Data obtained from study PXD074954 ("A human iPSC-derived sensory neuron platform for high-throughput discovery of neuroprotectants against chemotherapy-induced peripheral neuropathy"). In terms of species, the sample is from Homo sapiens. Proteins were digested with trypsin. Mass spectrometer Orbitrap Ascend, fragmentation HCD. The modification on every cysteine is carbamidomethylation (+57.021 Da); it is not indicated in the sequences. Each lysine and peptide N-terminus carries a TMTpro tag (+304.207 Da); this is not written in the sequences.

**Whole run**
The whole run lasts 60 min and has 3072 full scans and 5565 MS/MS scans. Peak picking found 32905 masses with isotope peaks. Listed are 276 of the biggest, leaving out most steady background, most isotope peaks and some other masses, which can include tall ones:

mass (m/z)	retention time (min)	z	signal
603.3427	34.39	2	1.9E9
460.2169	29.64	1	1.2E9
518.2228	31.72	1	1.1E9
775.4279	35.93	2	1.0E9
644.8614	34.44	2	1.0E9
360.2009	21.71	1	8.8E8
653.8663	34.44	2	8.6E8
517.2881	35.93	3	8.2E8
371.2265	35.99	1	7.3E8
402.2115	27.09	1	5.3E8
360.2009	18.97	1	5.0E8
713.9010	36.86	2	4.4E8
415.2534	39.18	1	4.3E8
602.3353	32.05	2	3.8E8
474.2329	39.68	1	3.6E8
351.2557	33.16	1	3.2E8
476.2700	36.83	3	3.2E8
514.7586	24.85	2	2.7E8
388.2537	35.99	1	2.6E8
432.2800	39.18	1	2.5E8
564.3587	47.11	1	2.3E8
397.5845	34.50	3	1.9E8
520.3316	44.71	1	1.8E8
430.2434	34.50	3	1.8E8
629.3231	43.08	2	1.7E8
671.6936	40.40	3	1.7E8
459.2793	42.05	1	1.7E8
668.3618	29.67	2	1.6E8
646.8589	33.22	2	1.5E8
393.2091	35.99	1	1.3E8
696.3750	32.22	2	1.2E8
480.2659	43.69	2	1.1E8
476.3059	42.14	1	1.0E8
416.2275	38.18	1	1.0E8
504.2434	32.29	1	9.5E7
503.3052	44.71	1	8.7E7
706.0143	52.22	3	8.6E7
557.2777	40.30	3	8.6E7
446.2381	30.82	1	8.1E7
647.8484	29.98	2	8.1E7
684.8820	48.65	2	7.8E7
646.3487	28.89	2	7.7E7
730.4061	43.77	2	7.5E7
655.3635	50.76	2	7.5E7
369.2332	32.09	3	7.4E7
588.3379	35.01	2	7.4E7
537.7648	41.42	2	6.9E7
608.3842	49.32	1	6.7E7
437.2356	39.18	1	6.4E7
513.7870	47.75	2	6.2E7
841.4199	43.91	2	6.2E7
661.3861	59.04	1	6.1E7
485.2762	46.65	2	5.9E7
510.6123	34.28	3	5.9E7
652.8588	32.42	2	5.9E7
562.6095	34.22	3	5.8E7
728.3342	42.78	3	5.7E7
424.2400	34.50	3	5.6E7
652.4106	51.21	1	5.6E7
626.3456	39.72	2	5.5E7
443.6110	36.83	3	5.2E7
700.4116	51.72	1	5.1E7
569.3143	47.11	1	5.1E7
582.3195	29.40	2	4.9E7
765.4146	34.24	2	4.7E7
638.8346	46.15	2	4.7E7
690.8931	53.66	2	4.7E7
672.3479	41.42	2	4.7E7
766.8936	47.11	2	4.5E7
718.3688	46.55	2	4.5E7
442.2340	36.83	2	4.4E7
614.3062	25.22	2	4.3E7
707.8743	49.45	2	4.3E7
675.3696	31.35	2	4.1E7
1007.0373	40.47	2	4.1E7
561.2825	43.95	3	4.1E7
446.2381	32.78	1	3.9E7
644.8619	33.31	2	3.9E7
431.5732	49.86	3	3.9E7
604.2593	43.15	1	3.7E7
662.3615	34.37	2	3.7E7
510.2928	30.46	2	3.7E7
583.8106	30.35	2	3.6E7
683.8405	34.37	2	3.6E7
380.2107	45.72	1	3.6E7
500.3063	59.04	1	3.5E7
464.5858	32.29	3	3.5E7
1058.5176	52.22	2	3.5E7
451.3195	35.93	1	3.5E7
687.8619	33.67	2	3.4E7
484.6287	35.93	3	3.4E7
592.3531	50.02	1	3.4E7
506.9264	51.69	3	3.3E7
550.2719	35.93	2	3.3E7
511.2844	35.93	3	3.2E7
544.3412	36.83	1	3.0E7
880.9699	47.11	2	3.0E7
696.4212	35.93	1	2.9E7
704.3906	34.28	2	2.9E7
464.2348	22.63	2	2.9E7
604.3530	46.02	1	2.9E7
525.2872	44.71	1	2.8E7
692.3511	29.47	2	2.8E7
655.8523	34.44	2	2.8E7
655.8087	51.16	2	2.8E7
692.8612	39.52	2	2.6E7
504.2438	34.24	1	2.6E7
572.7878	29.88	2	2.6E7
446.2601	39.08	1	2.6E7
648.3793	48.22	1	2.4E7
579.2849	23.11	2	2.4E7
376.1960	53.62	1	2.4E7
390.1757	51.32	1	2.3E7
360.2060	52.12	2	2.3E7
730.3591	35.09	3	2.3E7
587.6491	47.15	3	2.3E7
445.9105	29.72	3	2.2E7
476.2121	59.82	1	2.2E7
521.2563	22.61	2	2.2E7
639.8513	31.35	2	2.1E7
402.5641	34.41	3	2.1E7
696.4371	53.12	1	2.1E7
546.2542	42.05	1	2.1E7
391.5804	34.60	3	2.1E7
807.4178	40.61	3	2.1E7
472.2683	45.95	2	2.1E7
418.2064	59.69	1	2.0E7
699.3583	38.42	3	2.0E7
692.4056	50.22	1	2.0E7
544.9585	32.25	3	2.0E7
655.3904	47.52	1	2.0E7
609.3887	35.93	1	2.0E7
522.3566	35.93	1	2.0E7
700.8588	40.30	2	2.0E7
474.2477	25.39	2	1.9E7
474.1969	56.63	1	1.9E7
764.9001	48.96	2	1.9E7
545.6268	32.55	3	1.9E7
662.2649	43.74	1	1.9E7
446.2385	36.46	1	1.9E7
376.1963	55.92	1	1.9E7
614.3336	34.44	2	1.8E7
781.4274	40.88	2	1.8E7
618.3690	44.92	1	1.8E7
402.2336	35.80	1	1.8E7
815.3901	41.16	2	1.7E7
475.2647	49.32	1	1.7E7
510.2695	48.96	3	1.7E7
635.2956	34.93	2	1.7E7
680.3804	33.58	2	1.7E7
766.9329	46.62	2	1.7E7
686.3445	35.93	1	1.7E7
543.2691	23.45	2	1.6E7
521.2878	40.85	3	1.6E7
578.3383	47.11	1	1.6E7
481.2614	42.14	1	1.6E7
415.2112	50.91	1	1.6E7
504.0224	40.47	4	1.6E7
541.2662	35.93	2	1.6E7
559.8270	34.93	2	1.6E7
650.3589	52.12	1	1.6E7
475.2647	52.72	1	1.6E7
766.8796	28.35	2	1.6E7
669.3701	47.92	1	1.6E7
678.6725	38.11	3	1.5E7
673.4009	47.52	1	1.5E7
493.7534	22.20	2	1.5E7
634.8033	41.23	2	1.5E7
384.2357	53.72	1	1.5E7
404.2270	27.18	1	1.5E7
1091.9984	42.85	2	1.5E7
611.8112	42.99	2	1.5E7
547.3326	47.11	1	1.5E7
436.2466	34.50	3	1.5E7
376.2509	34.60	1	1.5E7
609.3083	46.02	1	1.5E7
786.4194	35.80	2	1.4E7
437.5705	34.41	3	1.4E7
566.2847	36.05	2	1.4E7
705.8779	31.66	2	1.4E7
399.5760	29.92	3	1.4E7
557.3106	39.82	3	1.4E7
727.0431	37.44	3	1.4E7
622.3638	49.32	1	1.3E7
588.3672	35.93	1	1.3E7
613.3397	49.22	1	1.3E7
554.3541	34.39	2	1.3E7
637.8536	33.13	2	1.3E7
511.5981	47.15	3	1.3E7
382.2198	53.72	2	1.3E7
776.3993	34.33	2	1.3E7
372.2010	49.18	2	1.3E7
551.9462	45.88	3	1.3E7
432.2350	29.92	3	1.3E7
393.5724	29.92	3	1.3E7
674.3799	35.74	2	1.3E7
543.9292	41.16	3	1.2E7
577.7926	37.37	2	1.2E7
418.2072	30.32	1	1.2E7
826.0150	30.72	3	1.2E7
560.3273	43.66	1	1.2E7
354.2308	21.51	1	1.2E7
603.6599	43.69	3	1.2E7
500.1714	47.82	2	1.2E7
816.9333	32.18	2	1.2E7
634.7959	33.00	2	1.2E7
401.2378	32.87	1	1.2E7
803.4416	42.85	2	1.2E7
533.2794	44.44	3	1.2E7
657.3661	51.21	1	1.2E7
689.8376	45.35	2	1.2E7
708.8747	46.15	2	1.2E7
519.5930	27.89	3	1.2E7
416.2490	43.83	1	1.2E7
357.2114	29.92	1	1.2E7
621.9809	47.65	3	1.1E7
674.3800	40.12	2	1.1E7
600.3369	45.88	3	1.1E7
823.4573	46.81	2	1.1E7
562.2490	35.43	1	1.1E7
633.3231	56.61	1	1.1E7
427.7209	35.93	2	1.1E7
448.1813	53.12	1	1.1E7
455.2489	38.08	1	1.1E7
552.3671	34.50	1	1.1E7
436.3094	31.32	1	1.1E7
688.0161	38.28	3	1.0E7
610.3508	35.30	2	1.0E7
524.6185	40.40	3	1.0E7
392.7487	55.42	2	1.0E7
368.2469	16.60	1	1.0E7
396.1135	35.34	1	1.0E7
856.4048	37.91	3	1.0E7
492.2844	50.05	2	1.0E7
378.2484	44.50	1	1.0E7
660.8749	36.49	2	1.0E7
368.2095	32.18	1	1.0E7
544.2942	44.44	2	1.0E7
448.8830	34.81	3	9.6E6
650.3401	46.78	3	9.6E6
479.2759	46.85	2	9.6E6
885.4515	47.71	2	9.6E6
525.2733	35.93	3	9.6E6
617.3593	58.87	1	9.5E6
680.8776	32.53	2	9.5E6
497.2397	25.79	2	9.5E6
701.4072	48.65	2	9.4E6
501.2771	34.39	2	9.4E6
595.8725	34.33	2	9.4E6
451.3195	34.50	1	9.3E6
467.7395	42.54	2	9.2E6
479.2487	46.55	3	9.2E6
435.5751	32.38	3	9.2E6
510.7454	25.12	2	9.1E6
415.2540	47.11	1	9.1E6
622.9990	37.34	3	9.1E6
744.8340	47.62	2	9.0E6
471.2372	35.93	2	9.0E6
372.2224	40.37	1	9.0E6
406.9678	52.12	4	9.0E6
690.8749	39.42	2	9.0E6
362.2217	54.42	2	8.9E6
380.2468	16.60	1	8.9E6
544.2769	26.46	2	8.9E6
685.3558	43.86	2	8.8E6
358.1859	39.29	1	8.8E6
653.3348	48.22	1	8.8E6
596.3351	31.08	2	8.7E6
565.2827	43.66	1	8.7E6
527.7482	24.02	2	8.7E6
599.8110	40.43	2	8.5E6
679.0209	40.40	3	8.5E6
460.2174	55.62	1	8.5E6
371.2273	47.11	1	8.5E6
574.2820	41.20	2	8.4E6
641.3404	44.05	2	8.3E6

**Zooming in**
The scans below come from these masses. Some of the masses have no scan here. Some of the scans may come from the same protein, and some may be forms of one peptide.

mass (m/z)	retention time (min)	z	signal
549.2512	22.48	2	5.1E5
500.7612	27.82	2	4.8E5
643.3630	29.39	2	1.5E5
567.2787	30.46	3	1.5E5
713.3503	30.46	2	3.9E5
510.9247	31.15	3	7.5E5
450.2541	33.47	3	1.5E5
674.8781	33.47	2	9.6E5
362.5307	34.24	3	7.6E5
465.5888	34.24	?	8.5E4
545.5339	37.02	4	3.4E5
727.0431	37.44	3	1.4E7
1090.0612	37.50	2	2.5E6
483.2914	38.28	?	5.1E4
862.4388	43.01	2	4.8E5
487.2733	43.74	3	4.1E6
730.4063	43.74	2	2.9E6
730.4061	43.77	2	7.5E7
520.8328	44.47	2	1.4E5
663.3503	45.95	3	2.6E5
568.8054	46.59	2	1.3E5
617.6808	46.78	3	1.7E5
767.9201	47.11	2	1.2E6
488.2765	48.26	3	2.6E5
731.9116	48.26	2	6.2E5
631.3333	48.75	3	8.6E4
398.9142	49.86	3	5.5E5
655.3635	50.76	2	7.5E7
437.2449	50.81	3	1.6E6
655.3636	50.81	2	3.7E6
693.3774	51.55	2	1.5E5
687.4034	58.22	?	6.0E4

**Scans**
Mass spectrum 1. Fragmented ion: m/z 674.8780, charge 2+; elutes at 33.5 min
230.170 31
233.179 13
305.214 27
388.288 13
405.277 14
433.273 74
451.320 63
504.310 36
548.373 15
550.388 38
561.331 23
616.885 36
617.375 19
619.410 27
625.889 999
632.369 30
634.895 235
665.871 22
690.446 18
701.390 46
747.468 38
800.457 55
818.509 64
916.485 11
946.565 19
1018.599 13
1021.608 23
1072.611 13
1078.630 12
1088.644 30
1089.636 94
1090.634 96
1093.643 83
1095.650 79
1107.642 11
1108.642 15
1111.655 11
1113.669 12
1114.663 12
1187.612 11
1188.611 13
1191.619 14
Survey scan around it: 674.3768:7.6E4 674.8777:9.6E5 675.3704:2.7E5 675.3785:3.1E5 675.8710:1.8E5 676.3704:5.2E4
Identified fragments: 625.889 = p-H3PO4++, 433.273 = b(1)+, 818.509 = y(6)-H3PO4+, 451.320 = y(1)+, 800.457 = b(6)-H3PO4+, 701.390 = b(5)-H3PO4+, 550.388 = y(2)+, 747.468 = y(5)-H3PO4+, 504.310 = b(2)+, 632.369 = b(4)+, 305.214 = intact tag, 619.410 = y(3)-H3PO4+, 561.331 = b(3)+, 665.871 = p-H2O++, 690.446 = y(4)-H3PO4+, 405.277 = a(1)+, 916.485 = y(6)+
Peptide call: QAGAS[+79.9663]VK
Reliability: 99%
Source protein: WASH complex subunit 2A (WASHC2A, Q641Q2) (or a close relative)

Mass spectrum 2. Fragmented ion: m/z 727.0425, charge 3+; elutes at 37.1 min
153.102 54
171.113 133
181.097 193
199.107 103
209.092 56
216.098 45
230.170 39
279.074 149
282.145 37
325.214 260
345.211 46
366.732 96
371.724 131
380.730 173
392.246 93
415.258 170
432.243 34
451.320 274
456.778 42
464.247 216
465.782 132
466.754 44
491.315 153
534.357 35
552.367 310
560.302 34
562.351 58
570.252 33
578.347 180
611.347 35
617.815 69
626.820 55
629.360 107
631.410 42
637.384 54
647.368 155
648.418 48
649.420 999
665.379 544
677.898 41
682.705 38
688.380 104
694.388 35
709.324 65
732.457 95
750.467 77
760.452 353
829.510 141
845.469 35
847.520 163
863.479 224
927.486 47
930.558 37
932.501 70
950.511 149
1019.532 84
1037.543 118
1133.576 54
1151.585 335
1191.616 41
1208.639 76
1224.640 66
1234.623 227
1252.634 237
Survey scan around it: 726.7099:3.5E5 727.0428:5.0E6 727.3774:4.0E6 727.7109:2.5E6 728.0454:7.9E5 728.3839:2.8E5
Identified fragments: 649.420 = y(3)+, 665.379 = b(4)+, 1151.585 = b(9)+, 552.367 = y(2)+, 451.320 = y(1)+, 325.214 = y(3)++, 1252.634 = b(10)+, 1234.623 = b(10)-H2O+, 863.479 = b(6)+, 464.247 = y(5)++, 181.097 = int(PT-H2O), 578.347 = b(3)+, 415.258 = y(5)-H3PO4++, 647.368 = b(4)-H2O+, 491.315 = b(2)+, 279.074 = int(PT[+79.9663]), 950.511 = b(7)+, 829.510 = y(5)-H3PO4+, 171.113 = int(PT-CO), 465.782 = y(6)-H3PO4++, 1037.543 = b(8)+, 199.107 = int(PT), 366.732 = y(4)-H3PO4++, 732.457 = y(4)-H3PO4+, 392.246 = b(1)+, 1019.532 = b(8)-H2O+, 932.501 = b(7)-H2O+, 1224.640 = a(10)+, 1133.576 = b(9)-H2O+, 637.384 = a(4)+, 927.486 = y(5)+, 216.098 = int(NT), 631.410 = y(3)-H2O+, 930.558 = y(6)-H3PO4+, 845.469 = b(6)-H2O+, 534.357 = y(2)-H2O+, 694.388 = p-H3PO4+++
Peptide call: SVSSPTSSNTPT[+79.9663]PTK
Reliability: 99%
Source protein: Cytospin-B (SPECC1, Q5M775)

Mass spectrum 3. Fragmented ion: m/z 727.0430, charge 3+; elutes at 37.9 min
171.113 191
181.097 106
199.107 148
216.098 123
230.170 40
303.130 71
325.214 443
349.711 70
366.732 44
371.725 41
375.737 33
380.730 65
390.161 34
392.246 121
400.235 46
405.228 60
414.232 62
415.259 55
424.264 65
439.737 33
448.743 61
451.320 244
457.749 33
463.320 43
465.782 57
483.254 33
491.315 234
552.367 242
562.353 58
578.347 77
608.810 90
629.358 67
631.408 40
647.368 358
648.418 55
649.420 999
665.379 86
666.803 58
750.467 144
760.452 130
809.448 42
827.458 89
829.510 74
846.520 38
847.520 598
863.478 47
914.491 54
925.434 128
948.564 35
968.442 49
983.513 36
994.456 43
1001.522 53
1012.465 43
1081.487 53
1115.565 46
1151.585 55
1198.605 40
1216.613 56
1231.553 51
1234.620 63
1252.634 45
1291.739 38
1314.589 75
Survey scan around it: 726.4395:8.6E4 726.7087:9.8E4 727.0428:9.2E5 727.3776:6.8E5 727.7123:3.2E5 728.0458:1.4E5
Same precursor as scan 2. A modification may sit on another residue here, which would move the fragments between the two sites. Recurring here: that scan's b(2)+, b(3)+, b(4)+, b(6)+, y(1)+, y(2)+, y(3)+ and y(3)++.
Identified fragments: 649.420 = y(3)+, 847.520 = y(5)+, 325.214 = y(3)++, 647.368 = b(4)-H2O+, 451.320 = y(1)+, 552.367 = y(2)+, 491.315 = b(2)+, 171.113 = int(PT-CO), 199.107 = int(PT), 750.467 = y(4)+, 216.098 = int(NT), 392.246 = b(1)+, 181.097 = int(PT-H2O), 665.379 = b(4)+, 578.347 = b(3)+, 1314.589 = b(10)-H2O+, 829.510 = y(5)-H2O+, 303.130 = int(SNT), 424.264 = y(5)++, 1234.620 = b(10)-H3PO4+, 465.782 = y(6)-H2O++, 415.259 = y(5)-H2O++, 1231.553 = b(9)+, 863.478 = b(6)+, 366.732 = y(4)-H2O++, 1012.465 = b(7)-H2O+, 463.320 = a(2)+, 631.408 = y(3)-H2O+, 948.564 = y(6)+, 375.737 = y(4)++
Peptide call: SVSSPTS[+79.9663]SNTPTPTK
Reliability: 60%
Other contenders: SVSS[+79.9663]PTSSNTPTPTK (20%); SVSSPTSS[+79.9663]NTPTPTK (10%)
The doubt is over which residue is modified.
Source protein: Cytospin-B (SPECC1, Q5M775)

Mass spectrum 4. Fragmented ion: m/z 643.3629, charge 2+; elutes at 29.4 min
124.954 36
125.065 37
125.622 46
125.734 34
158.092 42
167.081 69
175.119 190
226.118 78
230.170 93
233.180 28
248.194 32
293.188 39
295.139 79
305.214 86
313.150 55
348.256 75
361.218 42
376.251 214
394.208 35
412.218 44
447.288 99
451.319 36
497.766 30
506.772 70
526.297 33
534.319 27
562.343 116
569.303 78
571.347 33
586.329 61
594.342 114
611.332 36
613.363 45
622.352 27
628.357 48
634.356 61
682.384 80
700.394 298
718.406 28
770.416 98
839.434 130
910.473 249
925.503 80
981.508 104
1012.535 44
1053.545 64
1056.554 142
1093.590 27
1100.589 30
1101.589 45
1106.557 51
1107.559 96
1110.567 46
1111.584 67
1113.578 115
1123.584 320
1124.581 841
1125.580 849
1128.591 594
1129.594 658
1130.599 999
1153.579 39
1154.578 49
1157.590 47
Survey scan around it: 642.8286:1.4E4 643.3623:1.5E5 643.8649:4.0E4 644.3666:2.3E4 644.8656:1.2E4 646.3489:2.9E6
Identified fragments: 700.394 = b(5)+, 910.473 = y(9)+, 376.251 = b(1)+, 175.119 = y(1)+, 839.434 = y(8)+, 447.288 = b(2)+, 770.416 = y(7)+, 305.214 = intact tag, 682.384 = b(5)-H2O+, 925.503 = b(7)+, 295.139 = int(SPQ-H2O), 569.303 = y(5)-NH3+, 348.256 = a(1)+, 634.356 = p-H2O++, 586.329 = y(5)+, 313.150 = int(SPQ), 613.363 = b(4)+, 1012.535 = b(8)+, 412.218 = int(PQSV), 158.092 = y(1)-NH3+, 361.218 = y(3)+, 1093.590 = b(9)-H2O+
Peptide call: AAS[-18.0106]PSPQSVR
Reliability: 60%
Other contenders: AASPS[-18.0106]PQSVR (25%)
The doubt is over which residue is modified.
Source protein: Serine/arginine repetitive matrix protein 1 (SRRM1, Q8IYB3)

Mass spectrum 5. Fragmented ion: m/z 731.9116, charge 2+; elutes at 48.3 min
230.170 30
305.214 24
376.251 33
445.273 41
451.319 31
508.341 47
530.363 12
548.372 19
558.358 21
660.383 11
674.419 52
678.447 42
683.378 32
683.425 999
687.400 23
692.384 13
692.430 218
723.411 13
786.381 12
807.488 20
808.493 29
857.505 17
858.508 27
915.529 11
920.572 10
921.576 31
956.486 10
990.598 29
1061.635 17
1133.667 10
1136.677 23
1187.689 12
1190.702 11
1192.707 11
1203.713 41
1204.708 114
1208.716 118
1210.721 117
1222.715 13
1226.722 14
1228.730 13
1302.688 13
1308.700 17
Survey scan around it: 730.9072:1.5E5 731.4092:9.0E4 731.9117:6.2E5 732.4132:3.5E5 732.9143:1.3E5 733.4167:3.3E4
Identified fragments: 508.341 = y(2)+, 678.447 = y(4)+, 445.273 = b(2)-H3PO4+, 376.251 = b(1)+, 451.319 = y(1)+, 305.214 = intact tag, 687.400 = b(4)-H3PO4+, 558.358 = b(3)-H3PO4+, 807.488 = y(5)+, 857.505 = b(6)-H3PO4+, 920.572 = y(6)+
Peptide call: AS[+79.9663]IEGLGK
Reliability: 90%
Source protein: Cilia- and flagella-associated protein 418 (CFAP418, Q96NL8)

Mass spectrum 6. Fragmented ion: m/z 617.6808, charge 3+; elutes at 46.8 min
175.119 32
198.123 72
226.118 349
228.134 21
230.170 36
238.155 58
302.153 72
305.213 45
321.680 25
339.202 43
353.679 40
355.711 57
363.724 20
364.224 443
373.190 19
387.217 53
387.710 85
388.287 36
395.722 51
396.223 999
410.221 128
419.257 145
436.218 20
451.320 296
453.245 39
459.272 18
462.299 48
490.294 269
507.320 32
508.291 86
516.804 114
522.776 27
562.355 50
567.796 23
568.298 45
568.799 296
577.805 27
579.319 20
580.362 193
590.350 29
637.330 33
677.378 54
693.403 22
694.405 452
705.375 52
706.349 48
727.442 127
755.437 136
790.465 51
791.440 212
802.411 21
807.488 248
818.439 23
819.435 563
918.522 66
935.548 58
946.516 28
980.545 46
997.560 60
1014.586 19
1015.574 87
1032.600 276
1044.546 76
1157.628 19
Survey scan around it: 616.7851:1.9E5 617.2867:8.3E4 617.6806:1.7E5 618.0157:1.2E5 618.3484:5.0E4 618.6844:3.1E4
Identified fragments: 819.435 = b(5)+, 694.405 = y(3)+, 226.118 = int(PQ), 451.320 = y(1)+, 1032.600 = y(6)+, 490.294 = b(2)+, 807.488 = y(4)+, 791.440 = a(5)+, 580.362 = y(2)+, 419.257 = b(1)+, 755.437 = b(5)-CH4SO+, 516.804 = y(6)++, 1015.574 = y(6)-NH3+, 508.291 = y(6)-NH3++, 1044.546 = b(7)+, 198.123 = int(PQ-CO), 918.522 = y(5)-NH3+, 935.548 = y(5)+, 677.378 = y(3)-NH3+, 790.465 = y(4)-NH3+, 562.355 = y(2)-H2O+, 706.349 = b(4)+, 462.299 = a(2)+, 980.545 = b(7)-CH4SO+, 305.213 = intact tag, 339.202 = int(LPQ), 453.245 = int(PQLN), 637.330 = b(3)+, 802.411 = b(5)-NH3+, 228.134 = int(LN), 1014.586 = y(6)-H2O+, 1157.628 = b(8)+, 459.272 = y(5)-H2O++
Peptide call: NAM[+15.9949]S[-18.0106]LPQLNEK
Reliability: 90%
Source protein: Cdc42 effector protein 4 (CDC42EP4, Q9H3Q1)

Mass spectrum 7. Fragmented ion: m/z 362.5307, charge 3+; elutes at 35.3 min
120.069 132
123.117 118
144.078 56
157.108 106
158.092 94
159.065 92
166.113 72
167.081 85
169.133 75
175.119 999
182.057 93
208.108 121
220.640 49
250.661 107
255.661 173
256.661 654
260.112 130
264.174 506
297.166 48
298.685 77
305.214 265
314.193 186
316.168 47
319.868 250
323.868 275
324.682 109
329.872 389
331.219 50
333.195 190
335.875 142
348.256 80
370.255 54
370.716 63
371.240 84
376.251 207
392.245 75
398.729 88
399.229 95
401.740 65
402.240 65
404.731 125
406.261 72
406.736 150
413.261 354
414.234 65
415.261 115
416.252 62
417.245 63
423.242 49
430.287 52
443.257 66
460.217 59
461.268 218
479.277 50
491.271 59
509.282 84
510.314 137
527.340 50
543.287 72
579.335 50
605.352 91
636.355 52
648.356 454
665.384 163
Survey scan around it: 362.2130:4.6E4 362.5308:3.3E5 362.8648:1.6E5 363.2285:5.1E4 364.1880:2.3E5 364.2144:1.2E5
Identified fragments: none made
Peptide call: no confident match

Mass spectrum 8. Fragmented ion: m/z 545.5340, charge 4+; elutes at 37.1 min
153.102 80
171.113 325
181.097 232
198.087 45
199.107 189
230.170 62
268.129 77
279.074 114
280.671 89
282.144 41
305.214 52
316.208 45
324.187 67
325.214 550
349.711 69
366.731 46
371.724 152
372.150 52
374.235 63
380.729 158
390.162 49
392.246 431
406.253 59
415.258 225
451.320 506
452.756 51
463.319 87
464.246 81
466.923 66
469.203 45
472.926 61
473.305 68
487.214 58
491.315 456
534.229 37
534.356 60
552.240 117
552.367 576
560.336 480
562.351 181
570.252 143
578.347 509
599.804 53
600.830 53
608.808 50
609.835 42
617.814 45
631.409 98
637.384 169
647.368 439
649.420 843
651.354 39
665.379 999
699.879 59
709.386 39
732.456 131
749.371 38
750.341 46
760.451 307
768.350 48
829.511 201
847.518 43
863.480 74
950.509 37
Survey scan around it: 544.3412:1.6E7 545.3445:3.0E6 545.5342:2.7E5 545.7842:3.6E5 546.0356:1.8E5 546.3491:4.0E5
The same neutral mass as scan 2, in a different charge state and at about the same time. The peaks in common include scan 2's b(4)+, b(6)+, b(7)+, y(1)+, y(2)+, y(3)+, y(3)++ and y(5)++.
Identified fragments: 665.379 = b(4)+, 649.420 = y(3)+, 552.367 = y(2)+, 325.214 = y(3)++, 578.347 = b(3)+, 451.320 = y(1)+, 560.336 = b(3)-H2O+, 491.315 = b(2)+, 647.368 = b(4)-H2O+, 392.246 = b(1)+, 171.113 = int(PT-CO), 181.097 = int(PT-H2O), 415.258 = y(5)-H3PO4++, 829.511 = y(5)-H3PO4+, 199.107 = int(PT), 637.384 = a(4)+, 732.456 = y(4)-H3PO4+, 279.074 = int(PT[+79.9663]), 631.409 = y(3)-H2O+, 463.319 = a(2)+, 464.246 = y(5)++, 863.480 = b(6)+, 473.305 = b(2)-H2O+, 534.356 = y(2)-H2O+, 487.214 = int(PTSSN), 305.214 = intact tag, 390.162 = int(TSSN), 366.731 = y(4)-H3PO4++, 316.208 = y(3)-H2O++, 609.835 = y(9)-H3PO4++, 950.509 = b(7)+
Peptide call: SVSSPTSSNTPT[+79.9663]PTK
Reliability: 95%
Source protein: Cytospin-B (SPECC1, Q5M775)

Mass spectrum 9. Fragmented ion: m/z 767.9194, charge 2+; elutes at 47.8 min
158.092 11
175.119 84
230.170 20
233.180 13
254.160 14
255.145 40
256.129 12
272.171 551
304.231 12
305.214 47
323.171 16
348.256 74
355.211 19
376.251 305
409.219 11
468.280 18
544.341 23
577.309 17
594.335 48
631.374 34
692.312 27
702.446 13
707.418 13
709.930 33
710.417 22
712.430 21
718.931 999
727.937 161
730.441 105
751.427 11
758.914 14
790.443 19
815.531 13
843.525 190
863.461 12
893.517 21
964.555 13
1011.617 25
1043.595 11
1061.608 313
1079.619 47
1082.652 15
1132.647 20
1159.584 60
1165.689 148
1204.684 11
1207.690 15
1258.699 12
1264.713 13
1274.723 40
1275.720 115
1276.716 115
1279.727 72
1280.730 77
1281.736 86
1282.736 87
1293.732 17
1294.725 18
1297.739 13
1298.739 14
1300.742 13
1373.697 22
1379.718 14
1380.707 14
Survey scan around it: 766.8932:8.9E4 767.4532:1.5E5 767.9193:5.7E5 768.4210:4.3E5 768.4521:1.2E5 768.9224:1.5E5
Identified fragments: 718.931 = p-H3PO4++, 272.171 = y(2)+, 1061.608 = y(11)-H3PO4+, 376.251 = b(1)+, 843.525 = b(6)+, 1165.689 = b(10)-H3PO4+, 730.441 = b(5)+, 175.119 = y(1)+, 348.256 = a(1)+, 1159.584 = y(11)+, 594.335 = y(6)-H3PO4+, 305.214 = intact tag, 255.145 = y(2)-NH3+, 631.374 = b(4)+, 692.312 = y(6)+, 1011.617 = b(8)+, 544.341 = b(3)+, 712.430 = b(5)-H2O+, 893.517 = y(9)-H3PO4+, 355.211 = y(3)-H3PO4+, 468.280 = int(PASVL), 1082.652 = b(9)+, 254.160 = y(2)-H2O+, 758.914 = p-H2O++, 707.418 = y(7)-H3PO4+, 964.555 = y(10)-H3PO4+, 702.446 = a(5)+, 815.531 = a(6)+, 256.129 = int(PAS), 158.092 = y(1)-NH3+
Peptide call: APASVLPAAT[+79.9663]PR
Reliability: 99%
Source protein: cAMP-dependent protein kinase type II-alpha regulatory subunit (PRKAR2A, P13861)

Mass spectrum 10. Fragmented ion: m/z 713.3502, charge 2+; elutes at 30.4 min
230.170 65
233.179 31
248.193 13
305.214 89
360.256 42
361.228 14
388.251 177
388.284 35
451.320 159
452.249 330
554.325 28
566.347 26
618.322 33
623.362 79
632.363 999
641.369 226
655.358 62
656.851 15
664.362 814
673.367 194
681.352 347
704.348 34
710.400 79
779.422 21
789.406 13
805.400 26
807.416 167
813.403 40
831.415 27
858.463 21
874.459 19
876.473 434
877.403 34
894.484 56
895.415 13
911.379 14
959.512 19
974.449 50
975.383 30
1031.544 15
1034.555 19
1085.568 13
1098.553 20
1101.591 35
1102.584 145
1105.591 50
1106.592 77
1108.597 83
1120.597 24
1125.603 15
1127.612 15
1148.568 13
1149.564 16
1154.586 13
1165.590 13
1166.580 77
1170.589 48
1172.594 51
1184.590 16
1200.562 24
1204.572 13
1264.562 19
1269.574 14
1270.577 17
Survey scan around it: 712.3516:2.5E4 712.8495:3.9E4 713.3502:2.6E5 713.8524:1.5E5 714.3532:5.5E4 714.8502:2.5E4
Identified fragments: 664.362 = p-H3PO4++, 876.473 = y(6)-H3PO4+, 681.352 = p-CH4SO++, 452.249 = b(1)+, 451.320 = y(1)+, 305.214 = intact tag, 710.400 = y(4)+, 623.362 = y(3)+, 974.449 = y(6)+, 877.403 = y(5)+, 704.348 = p-H2O++, 618.322 = b(3)-H3PO4+, 975.383 = b(6)+, 566.347 = y(2)+, 779.422 = y(5)-H3PO4+, 911.379 = b(6)-CH4SO+
Peptide call: M[+15.9949]PS[+79.9663]SGDK
Reliability: 98%
Source protein: Macrophage immunometabolism regulator (MACIR, Q96GV9)

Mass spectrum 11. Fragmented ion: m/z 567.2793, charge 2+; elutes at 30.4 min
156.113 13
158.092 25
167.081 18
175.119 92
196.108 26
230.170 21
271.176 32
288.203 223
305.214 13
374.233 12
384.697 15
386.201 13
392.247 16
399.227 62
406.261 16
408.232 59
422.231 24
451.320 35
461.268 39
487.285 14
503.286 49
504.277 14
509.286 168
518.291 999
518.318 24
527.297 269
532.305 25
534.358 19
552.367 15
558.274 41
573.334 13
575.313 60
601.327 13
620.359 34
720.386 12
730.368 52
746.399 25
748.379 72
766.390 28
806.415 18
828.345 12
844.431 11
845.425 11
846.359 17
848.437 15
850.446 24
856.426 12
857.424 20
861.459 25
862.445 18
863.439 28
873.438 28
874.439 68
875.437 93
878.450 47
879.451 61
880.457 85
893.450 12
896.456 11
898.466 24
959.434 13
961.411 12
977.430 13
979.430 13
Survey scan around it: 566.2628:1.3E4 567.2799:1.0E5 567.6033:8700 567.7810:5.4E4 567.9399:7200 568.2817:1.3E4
Identified fragments: 518.291 = p-H3PO4++, 288.203 = y(2)+, 175.119 = y(1)+, 748.379 = b(5)-H3PO4+, 575.313 = y(5)+, 558.274 = p-H2O++, 461.268 = b(2)-H3PO4+, 271.176 = y(2)-NH3+, 532.305 = b(3)-H3PO4+, 861.459 = b(6)-H3PO4+, 158.092 = y(1)-NH3+, 846.359 = b(5)+, 392.247 = b(1)+, 504.277 = y(4)+, 305.214 = intact tag, 959.434 = b(6)+, 828.345 = b(5)-H2O+
Peptide call: SS[+79.9663]ASELR
Reliability: 90%
Other contenders: S[+79.9663]SASELR (5%)
The doubt is over which residue is modified.
Source protein: Protein FAM171A2 (FAM171A2, A8MVW0)

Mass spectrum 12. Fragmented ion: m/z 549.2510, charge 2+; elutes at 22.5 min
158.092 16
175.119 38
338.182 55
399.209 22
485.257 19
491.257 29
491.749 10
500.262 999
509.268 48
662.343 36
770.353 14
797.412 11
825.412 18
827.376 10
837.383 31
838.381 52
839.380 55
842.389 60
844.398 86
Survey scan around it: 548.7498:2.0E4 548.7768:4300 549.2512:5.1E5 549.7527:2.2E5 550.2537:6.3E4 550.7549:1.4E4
Identified fragments: 500.262 = p-H3PO4++, 338.182 = y(2)+, 175.119 = y(1)+, 662.343 = b(5)-H3PO4+, 825.412 = b(6)-H3PO4+, 158.092 = y(1)-NH3+
Peptide call: S[+79.9663]SGGSYR
Reliability: 35%
Other contenders: SSGGS[+79.9663]YR (30%); SS[+79.9663]GGSYR (20%)
The doubt is over which residue is modified.
Source protein: Cold-inducible RNA-binding protein (CIRBP, Q14011)

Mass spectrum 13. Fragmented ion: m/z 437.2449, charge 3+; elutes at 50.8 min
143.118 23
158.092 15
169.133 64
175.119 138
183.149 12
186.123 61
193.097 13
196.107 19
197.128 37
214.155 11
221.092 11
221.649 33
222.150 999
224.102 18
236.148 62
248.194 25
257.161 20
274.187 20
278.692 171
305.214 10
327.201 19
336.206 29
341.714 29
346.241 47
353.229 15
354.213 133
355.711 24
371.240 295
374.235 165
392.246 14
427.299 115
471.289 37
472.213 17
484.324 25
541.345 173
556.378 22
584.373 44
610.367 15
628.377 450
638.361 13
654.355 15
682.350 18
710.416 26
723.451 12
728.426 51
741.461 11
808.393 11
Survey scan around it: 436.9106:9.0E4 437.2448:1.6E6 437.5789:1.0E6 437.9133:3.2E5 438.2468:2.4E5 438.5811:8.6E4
Identified fragments: 628.377 = y(6)+, 371.240 = y(3)+, 541.345 = y(5)+, 175.119 = y(1)+, 354.213 = y(3)-NH3+, 169.133 = int(PV-CO), 186.123 = y(3)++, 728.426 = b(5)-H3PO4+, 584.373 = b(3)-H3PO4+, 197.128 = int(PV), 471.289 = b(2)-H3PO4+, 484.324 = y(4)+, 274.187 = y(2)+, 257.161 = y(2)-NH3+, 682.350 = b(3)+, 472.213 = b(1)+, 353.229 = y(3)-H2O+, 654.355 = a(3)+, 158.092 = y(1)-NH3+, 610.367 = y(6)-H2O+, 723.451 = y(7)-H2O+, 741.461 = y(7)+, 808.393 = b(5)-H2O+, 305.214 = intact tag
Peptide call: S[+79.9663]PLSGIPVR
Reliability: 99%
Source protein: Cytospin-B (SPECC1, Q5M775)

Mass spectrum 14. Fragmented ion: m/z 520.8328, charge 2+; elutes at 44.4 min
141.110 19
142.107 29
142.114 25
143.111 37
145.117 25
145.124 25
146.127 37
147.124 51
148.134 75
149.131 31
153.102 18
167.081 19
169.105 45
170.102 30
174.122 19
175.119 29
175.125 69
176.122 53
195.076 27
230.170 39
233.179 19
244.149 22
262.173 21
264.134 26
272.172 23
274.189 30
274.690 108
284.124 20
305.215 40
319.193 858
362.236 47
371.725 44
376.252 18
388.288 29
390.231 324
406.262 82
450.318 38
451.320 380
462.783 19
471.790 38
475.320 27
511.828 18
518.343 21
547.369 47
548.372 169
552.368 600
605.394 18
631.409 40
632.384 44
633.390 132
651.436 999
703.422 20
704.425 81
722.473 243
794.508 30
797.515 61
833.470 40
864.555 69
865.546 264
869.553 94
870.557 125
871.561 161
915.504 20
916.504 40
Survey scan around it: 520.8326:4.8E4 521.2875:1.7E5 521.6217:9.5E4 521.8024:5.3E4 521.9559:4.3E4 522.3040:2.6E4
Identified fragments: none made
Peptide call: no reliable match

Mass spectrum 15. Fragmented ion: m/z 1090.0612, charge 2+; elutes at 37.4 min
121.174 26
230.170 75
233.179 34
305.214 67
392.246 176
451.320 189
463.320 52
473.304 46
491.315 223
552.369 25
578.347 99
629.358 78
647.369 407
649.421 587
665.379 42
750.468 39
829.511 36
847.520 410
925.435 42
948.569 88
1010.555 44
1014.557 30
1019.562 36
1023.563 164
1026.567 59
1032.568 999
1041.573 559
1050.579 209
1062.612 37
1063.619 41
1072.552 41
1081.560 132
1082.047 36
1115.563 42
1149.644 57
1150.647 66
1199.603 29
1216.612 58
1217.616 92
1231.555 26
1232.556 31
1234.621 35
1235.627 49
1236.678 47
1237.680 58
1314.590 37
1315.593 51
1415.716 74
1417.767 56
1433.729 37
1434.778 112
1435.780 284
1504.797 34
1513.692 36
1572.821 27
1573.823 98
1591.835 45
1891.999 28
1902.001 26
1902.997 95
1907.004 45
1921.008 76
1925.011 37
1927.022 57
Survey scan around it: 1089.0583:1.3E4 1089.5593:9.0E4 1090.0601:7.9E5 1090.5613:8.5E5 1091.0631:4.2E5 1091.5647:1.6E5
Same neutral mass as scan 8, at another charge and at about the same time. A modification may sit on another residue here, which would move the fragments between the two sites. Recurring here: scan 8's b(1)+, b(2)+, b(3)+, y(1)+, y(2)+ and y(3)+.
Identified fragments: 649.421 = y(3)+, 847.520 = y(5)+, 647.369 = b(4)-H3PO4+, 491.315 = b(2)+, 451.320 = y(1)+, 392.246 = b(1)+, 1434.778 = y(11)+, 578.347 = b(3)+, 948.569 = y(6)+, 305.214 = intact tag, 1150.647 = y(8)+ iso1, 1237.680 = y(9)+ iso1, 1149.644 = y(8)+, 463.320 = a(2)+, 1315.593 = b(10)-H2O+ iso1, 1235.627 = b(10)-H3PO4+ iso1, 1236.678 = y(9)+, 473.304 = b(2)-H2O+, 925.435 = b(6)-H2O+, 1063.619 = y(7)+ iso1, 750.468 = y(4)+, 1062.612 = y(7)+, 1314.590 = b(10)-H2O+, 829.511 = y(5)-H2O+, 1234.621 = b(10)-H3PO4+, 1232.556 = b(9)+ iso1, 1231.555 = b(9)+, 552.369 = y(2)+
Peptide call: SVSS[+79.9663]PTSSNTPTPTK
Reliability: 98%
Source protein: Cytospin-B (SPECC1, Q5M775)

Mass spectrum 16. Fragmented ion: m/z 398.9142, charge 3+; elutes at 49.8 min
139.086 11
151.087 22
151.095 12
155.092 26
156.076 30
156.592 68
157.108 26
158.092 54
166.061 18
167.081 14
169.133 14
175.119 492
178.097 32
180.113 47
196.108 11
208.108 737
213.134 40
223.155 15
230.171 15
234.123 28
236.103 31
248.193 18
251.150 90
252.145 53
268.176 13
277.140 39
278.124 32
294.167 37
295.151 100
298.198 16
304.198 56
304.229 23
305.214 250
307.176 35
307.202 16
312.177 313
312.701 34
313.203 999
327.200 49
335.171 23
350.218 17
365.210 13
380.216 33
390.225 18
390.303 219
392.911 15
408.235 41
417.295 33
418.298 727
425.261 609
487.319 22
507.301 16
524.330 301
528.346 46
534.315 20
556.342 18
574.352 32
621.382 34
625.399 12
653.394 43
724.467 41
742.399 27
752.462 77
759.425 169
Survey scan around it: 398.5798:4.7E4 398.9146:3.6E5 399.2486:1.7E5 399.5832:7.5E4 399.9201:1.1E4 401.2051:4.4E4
Identified fragments: 418.298 = b(1)+, 425.261 = y(3)+, 175.119 = y(1)+, 312.177 = y(2)+, 524.330 = y(4)+, 305.214 = intact tag, 390.303 = a(1)+, 759.425 = y(7)-H2O+, 295.151 = y(2)-NH3+, 251.150 = int(LH), 752.462 = b(5)-H2O+, 156.592 = y(2)++, 158.092 = y(1)-NH3+, 653.394 = b(4)-H2O+, 408.235 = y(3)-NH3+, 213.134 = y(3)++, 294.167 = y(2)-H2O+, 621.382 = y(5)+, 380.216 = y(7)-H2O++, 574.352 = b(3)+, 157.108 = y(1)-H2O+, 487.319 = b(2)+, 556.342 = b(3)-H2O+, 350.218 = int(VLH), 507.301 = y(4)-NH3+, 392.911 = p-H2O+++, 223.155 = int(LH-CO)
Peptide call: LS[-18.0106]SPVLHR
Reliability: 55%
Other contenders: LSS[-18.0106]PVLHR (35%)
The doubt is over which residue is modified.
Source protein: Drebrin (DBN1, Q16643)

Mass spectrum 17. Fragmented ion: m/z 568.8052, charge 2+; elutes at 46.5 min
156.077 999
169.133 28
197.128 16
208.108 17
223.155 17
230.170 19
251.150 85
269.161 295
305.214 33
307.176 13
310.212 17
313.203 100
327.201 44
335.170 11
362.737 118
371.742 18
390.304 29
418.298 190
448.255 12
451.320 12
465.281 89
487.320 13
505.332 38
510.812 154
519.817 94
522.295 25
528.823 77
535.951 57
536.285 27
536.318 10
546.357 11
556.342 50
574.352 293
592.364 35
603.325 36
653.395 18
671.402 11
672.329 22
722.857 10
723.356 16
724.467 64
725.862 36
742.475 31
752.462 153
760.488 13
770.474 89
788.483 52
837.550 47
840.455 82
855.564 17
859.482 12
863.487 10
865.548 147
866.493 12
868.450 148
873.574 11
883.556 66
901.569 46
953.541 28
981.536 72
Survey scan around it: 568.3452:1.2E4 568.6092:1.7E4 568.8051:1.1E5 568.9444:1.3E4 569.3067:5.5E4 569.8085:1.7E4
Identified fragments: 156.077 = y(1)+, 269.161 = y(2)+, 574.352 = b(3)-H3PO4+, 418.298 = b(1)+, 868.450 = b(5)+, 519.817 = p-H3PO4++, 465.281 = y(4)+, 770.474 = b(5)-H3PO4+, 251.150 = y(2)-H2O+, 840.455 = a(5)+, 981.536 = b(6)+, 883.556 = b(6)-H3PO4+, 505.332 = b(2)+, 305.214 = intact tag, 390.304 = a(1)+, 953.541 = a(6)+, 169.133 = int(PV-CO), 672.329 = b(3)+, 310.212 = int(PVL), 197.128 = int(PV), 487.320 = b(2)-H2O+, 671.402 = b(4)-H3PO4+
Peptide call: LSS[+79.9663]PVLH
Reliability: 98%
Source protein: Drebrin (DBN1, Q16643)

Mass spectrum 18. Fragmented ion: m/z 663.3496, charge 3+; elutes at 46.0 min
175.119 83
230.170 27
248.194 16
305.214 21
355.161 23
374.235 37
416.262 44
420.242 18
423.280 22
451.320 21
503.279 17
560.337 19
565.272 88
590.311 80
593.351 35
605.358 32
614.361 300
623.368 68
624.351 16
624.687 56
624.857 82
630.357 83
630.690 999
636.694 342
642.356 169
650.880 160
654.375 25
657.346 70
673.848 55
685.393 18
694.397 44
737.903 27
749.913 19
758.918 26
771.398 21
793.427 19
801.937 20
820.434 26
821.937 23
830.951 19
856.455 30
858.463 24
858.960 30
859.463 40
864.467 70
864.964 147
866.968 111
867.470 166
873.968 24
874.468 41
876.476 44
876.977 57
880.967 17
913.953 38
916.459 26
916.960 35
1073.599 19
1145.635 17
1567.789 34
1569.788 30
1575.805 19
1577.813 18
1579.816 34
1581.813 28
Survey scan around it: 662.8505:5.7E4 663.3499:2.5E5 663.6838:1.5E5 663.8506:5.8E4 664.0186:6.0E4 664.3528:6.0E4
Identified fragments: 630.690 = p-H3PO4+++, 642.356 = y(5)+, 650.880 = y(8)++, 175.119 = y(1)+, 624.857 = b(6)-H3PO4++, 590.311 = b(3)-H3PO4+, 657.346 = p-H2O+++, 673.848 = b(6)++, 694.397 = y(9)++, 416.262 = y(3)+, 593.351 = y(7)-H2O++, 737.903 = b(8)-H3PO4++, 758.918 = y(10)++, 355.161 = int(PEQ), 305.214 = intact tag, 771.398 = y(6)+, 801.937 = b(9)-H3PO4++, 560.337 = b(5)-H3PO4++, 749.913 = y(10)-H2O++, 685.393 = y(9)-H2O++, 503.279 = b(2)-H3PO4+, 624.351 = y(5)-H2O+
Peptide call: S[+79.9663]ESPKEPEQLR
Reliability: 65%
Other contenders: SES[+79.9663]PKEPEQLR (35%)
The doubt is over which residue is modified.
Source protein: Heterogeneous nuclear ribonucleoprotein A1 (HNRNPA1, P09651) (or a close relative)

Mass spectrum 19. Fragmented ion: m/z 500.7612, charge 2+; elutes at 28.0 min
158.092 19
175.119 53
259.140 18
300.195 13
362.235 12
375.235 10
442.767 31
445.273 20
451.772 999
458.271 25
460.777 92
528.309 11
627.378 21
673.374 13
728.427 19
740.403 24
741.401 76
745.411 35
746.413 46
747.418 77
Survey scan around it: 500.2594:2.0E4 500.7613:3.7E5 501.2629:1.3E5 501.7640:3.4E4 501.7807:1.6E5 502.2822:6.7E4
Identified fragments: none made
Peptide call: none found

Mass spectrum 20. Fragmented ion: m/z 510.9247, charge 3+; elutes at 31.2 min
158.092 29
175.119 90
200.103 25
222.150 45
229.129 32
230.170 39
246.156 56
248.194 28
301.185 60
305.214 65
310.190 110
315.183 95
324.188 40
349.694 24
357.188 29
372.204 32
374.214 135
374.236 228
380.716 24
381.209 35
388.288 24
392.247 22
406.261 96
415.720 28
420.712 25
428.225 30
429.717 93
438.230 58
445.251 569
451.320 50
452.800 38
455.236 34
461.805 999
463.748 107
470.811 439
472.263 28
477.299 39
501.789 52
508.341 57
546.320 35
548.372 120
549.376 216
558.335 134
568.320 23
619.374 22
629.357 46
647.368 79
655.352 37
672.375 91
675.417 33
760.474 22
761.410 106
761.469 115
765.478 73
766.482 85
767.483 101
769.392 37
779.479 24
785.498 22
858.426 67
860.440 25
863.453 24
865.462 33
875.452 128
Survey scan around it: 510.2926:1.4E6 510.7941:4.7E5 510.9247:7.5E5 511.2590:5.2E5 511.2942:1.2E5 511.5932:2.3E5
Identified fragments: 445.251 = y(4)+, 374.214 = y(3)+, 558.335 = y(5)+, 875.452 = b(6)-H3PO4+, 761.410 = b(5)-H3PO4+, 406.261 = b(1)+, 672.375 = y(6)+, 175.119 = y(1)+, 647.368 = b(4)-H3PO4+, 305.214 = intact tag, 246.156 = y(2)+, 477.299 = b(2)+, 655.352 = y(6)-NH3+, 769.392 = y(7)-NH3+, 546.320 = b(3)-H3PO4+, 229.129 = y(2)-NH3+, 428.225 = y(4)-NH3+, 158.092 = y(1)-NH3+, 357.188 = y(3)-NH3+
Peptide call: TAS[+79.9663]TNNIAQAR
Reliability: 80%
Other contenders: TAST[+79.9663]NNIAQAR (20%)
The doubt is over which residue is modified.
Source protein: Guanine nucleotide-binding protein G(I)/G(S)/G(O) subunit gamma-12 (GNG12, Q9UBI6)

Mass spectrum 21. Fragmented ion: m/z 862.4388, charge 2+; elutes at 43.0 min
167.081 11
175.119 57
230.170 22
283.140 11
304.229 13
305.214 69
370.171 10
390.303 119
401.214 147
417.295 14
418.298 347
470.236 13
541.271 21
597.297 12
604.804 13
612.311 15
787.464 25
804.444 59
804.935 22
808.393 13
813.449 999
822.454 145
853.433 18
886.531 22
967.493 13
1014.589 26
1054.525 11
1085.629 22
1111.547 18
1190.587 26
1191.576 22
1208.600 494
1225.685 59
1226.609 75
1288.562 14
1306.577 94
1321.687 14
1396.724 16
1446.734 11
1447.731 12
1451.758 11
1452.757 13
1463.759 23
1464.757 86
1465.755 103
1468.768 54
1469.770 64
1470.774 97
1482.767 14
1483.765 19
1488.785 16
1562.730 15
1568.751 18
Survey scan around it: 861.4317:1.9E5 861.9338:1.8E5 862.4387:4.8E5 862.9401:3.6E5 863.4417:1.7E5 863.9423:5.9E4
Identified fragments: 813.449 = p-H3PO4++, 1208.600 = y(13)-H3PO4+, 418.298 = b(1)+, 401.214 = y(3)+, 390.303 = a(1)+, 1306.577 = y(13)+, 305.214 = intact tag, 1225.685 = b(11)-H3PO4+, 175.119 = y(1)+, 1014.589 = b(8)+, 787.464 = b(6)+, 886.531 = b(7)+, 1085.629 = b(9)+, 541.271 = y(5)-H3PO4+, 853.433 = p-H2O++, 1111.547 = y(12)-H3PO4+, 612.311 = y(6)-H3PO4+, 1288.562 = y(13)-H2O+, 967.493 = y(10)-H3PO4+, 470.236 = y(4)-H3PO4+, 604.804 = y(13)-H3PO4++, 1054.525 = y(11)-H3PO4+, 370.171 = int(PGSGA)
Peptide call: LPGSGAVQAAS[+79.9663]PER
Reliability: 99%
Source protein: Threonylcarbamoyl-AMP synthase (YRDC, Q86U90)

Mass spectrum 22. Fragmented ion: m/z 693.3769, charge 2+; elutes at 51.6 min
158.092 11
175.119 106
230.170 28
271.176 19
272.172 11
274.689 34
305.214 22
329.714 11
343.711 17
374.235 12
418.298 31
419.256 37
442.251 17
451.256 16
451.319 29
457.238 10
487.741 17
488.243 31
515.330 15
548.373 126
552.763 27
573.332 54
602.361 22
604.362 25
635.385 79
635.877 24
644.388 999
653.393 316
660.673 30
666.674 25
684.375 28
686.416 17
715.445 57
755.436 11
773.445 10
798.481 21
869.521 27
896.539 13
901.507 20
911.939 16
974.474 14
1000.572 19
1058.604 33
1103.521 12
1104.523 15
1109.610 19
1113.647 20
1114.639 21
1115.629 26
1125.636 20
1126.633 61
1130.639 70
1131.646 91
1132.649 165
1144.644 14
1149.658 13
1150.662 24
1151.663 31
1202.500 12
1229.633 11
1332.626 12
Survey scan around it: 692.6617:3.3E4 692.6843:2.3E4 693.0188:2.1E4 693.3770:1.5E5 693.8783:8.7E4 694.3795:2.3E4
Identified fragments: 644.388 = p-H3PO4++, 175.119 = y(1)+, 715.445 = y(6)+, 573.332 = b(3)-H3PO4+, 419.256 = b(1)+, 684.375 = p-H2O++, 869.521 = y(8)-H3PO4+, 305.214 = intact tag, 602.361 = y(5)+, 798.481 = y(7)-H3PO4+, 901.507 = b(6)-H3PO4+, 1113.647 = b(8)-H3PO4+, 1000.572 = b(7)-H3PO4+, 271.176 = y(2)-NH3+, 686.416 = b(4)-H3PO4+, 515.330 = y(4)+, 158.092 = y(1)-NH3+, 773.445 = b(5)-H3PO4+
Peptide call: NAT[+79.9663]LSQVLR
Reliability: 99%
Source protein: Protein FAM114A2 (FAM114A2, Q9NRY5)

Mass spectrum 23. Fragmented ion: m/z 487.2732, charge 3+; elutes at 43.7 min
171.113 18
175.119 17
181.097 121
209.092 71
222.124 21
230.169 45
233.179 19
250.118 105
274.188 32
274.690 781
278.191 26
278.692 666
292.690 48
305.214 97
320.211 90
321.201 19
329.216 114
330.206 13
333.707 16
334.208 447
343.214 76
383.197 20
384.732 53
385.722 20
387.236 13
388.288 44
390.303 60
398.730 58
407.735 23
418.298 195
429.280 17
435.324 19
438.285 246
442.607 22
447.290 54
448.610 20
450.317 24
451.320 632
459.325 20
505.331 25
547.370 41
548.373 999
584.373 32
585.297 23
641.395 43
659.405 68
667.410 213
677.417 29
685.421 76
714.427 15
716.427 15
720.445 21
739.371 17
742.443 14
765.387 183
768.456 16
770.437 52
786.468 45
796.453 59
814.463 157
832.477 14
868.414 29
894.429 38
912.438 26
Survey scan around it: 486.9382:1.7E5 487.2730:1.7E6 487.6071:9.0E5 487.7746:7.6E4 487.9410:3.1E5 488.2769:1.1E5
Identified fragments: 548.373 = y(2)+, 274.690 = y(2)++, 451.320 = y(1)+, 418.298 = b(1)+, 765.387 = b(4)-H2O+, 814.463 = b(5)-H3PO4+, 305.214 = intact tag, 685.421 = b(4)-H3PO4+, 659.405 = y(3)-H2O+, 390.303 = a(1)+, 894.429 = b(5)-H2O+, 584.373 = b(3)-H3PO4+, 677.417 = y(3)+, 912.438 = b(5)+, 585.297 = b(2)+, 330.206 = y(3)-H2O++
Peptide call: LS[+79.9663]PTEPK
Reliability: 99%
Source protein: Secretory carrier-associated membrane protein 3 (SCAMP3, O14828)

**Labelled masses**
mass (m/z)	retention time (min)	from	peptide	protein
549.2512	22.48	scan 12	S[+79.9663]SGGSYR (site uncertain)	CIRBP
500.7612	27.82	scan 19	unknown	-
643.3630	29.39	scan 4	AAS[-18.0106]PSPQSVR (site uncertain)	SRRM1
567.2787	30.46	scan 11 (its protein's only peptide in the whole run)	SS[+79.9663]ASELR (site uncertain)	FAM171A2 (rests on one peptide)
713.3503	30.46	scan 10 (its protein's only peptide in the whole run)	M[+15.9949]PS[+79.9663]SGDK	MACIR (rests on one peptide)
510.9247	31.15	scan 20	TAS[+79.9663]TNNIAQAR (site uncertain)	GNG12
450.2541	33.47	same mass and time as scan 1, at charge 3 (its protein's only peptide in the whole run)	QAGAS[+79.9663]VK	WASHC2A (or a close relative) (rests on one peptide)
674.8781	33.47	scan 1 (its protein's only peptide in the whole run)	QAGAS[+79.9663]VK	WASHC2A (or a close relative) (rests on one peptide)
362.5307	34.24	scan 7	unknown	-
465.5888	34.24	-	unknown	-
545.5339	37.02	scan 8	SVSSPTSSNTPT[+79.9663]PTK	SPECC1
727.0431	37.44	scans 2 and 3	SVSSPTSSNTPT[+79.9663]PTK	SPECC1
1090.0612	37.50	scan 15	SVSS[+79.9663]PTSSNTPTPTK	SPECC1
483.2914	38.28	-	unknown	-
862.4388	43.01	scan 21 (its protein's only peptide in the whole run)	LPGSGAVQAAS[+79.9663]PER	YRDC (rests on one peptide)
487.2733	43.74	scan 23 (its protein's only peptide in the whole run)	LS[+79.9663]PTEPK	SCAMP3 (rests on one peptide)
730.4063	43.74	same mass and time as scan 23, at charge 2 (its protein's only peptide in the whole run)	LS[+79.9663]PTEPK	SCAMP3 (rests on one peptide)
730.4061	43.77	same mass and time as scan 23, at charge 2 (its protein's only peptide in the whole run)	LS[+79.9663]PTEPK	SCAMP3 (rests on one peptide)
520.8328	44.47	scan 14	unknown	-
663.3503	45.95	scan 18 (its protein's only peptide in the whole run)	S[+79.9663]ESPKEPEQLR (site uncertain)	HNRNPA1 (or a close relative) (rests on one peptide)
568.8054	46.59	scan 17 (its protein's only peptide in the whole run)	LSS[+79.9663]PVLH	DBN1 (rests on one peptide)
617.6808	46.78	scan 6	NAM[+15.9949]S[-18.0106]LPQLNEK	CDC42EP4
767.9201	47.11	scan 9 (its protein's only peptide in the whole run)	APASVLPAAT[+79.9663]PR	PRKAR2A (rests on one peptide)
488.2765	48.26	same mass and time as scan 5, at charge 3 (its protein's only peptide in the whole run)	AS[+79.9663]IEGLGK	CFAP418 (rests on one peptide)
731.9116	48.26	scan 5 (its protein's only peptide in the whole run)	AS[+79.9663]IEGLGK	CFAP418 (rests on one peptide)
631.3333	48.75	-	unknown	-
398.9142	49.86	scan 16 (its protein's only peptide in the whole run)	LS[-18.0106]SPVLHR (site uncertain)	DBN1 (rests on one peptide)
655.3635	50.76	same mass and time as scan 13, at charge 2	S[+79.9663]PLSGIPVR	SPECC1
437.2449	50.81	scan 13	S[+79.9663]PLSGIPVR	SPECC1
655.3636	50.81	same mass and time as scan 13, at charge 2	S[+79.9663]PLSGIPVR	SPECC1
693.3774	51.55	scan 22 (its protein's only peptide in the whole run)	NAT[+79.9663]LSQVLR	FAM114A2 (rests on one peptide)
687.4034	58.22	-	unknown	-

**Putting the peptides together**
- Scans 2, 3, 8, 13 and 15: 2 peptides of Cytospin-B (SPECC1, Q5M775). These scans cover residues 131-145 and 847-855 of its 1068 residues.
- Scans 16 and 17: 2 peptides of Drebrin (DBN1, Q16643). These scans cover residues 140-147 of its 649 residues.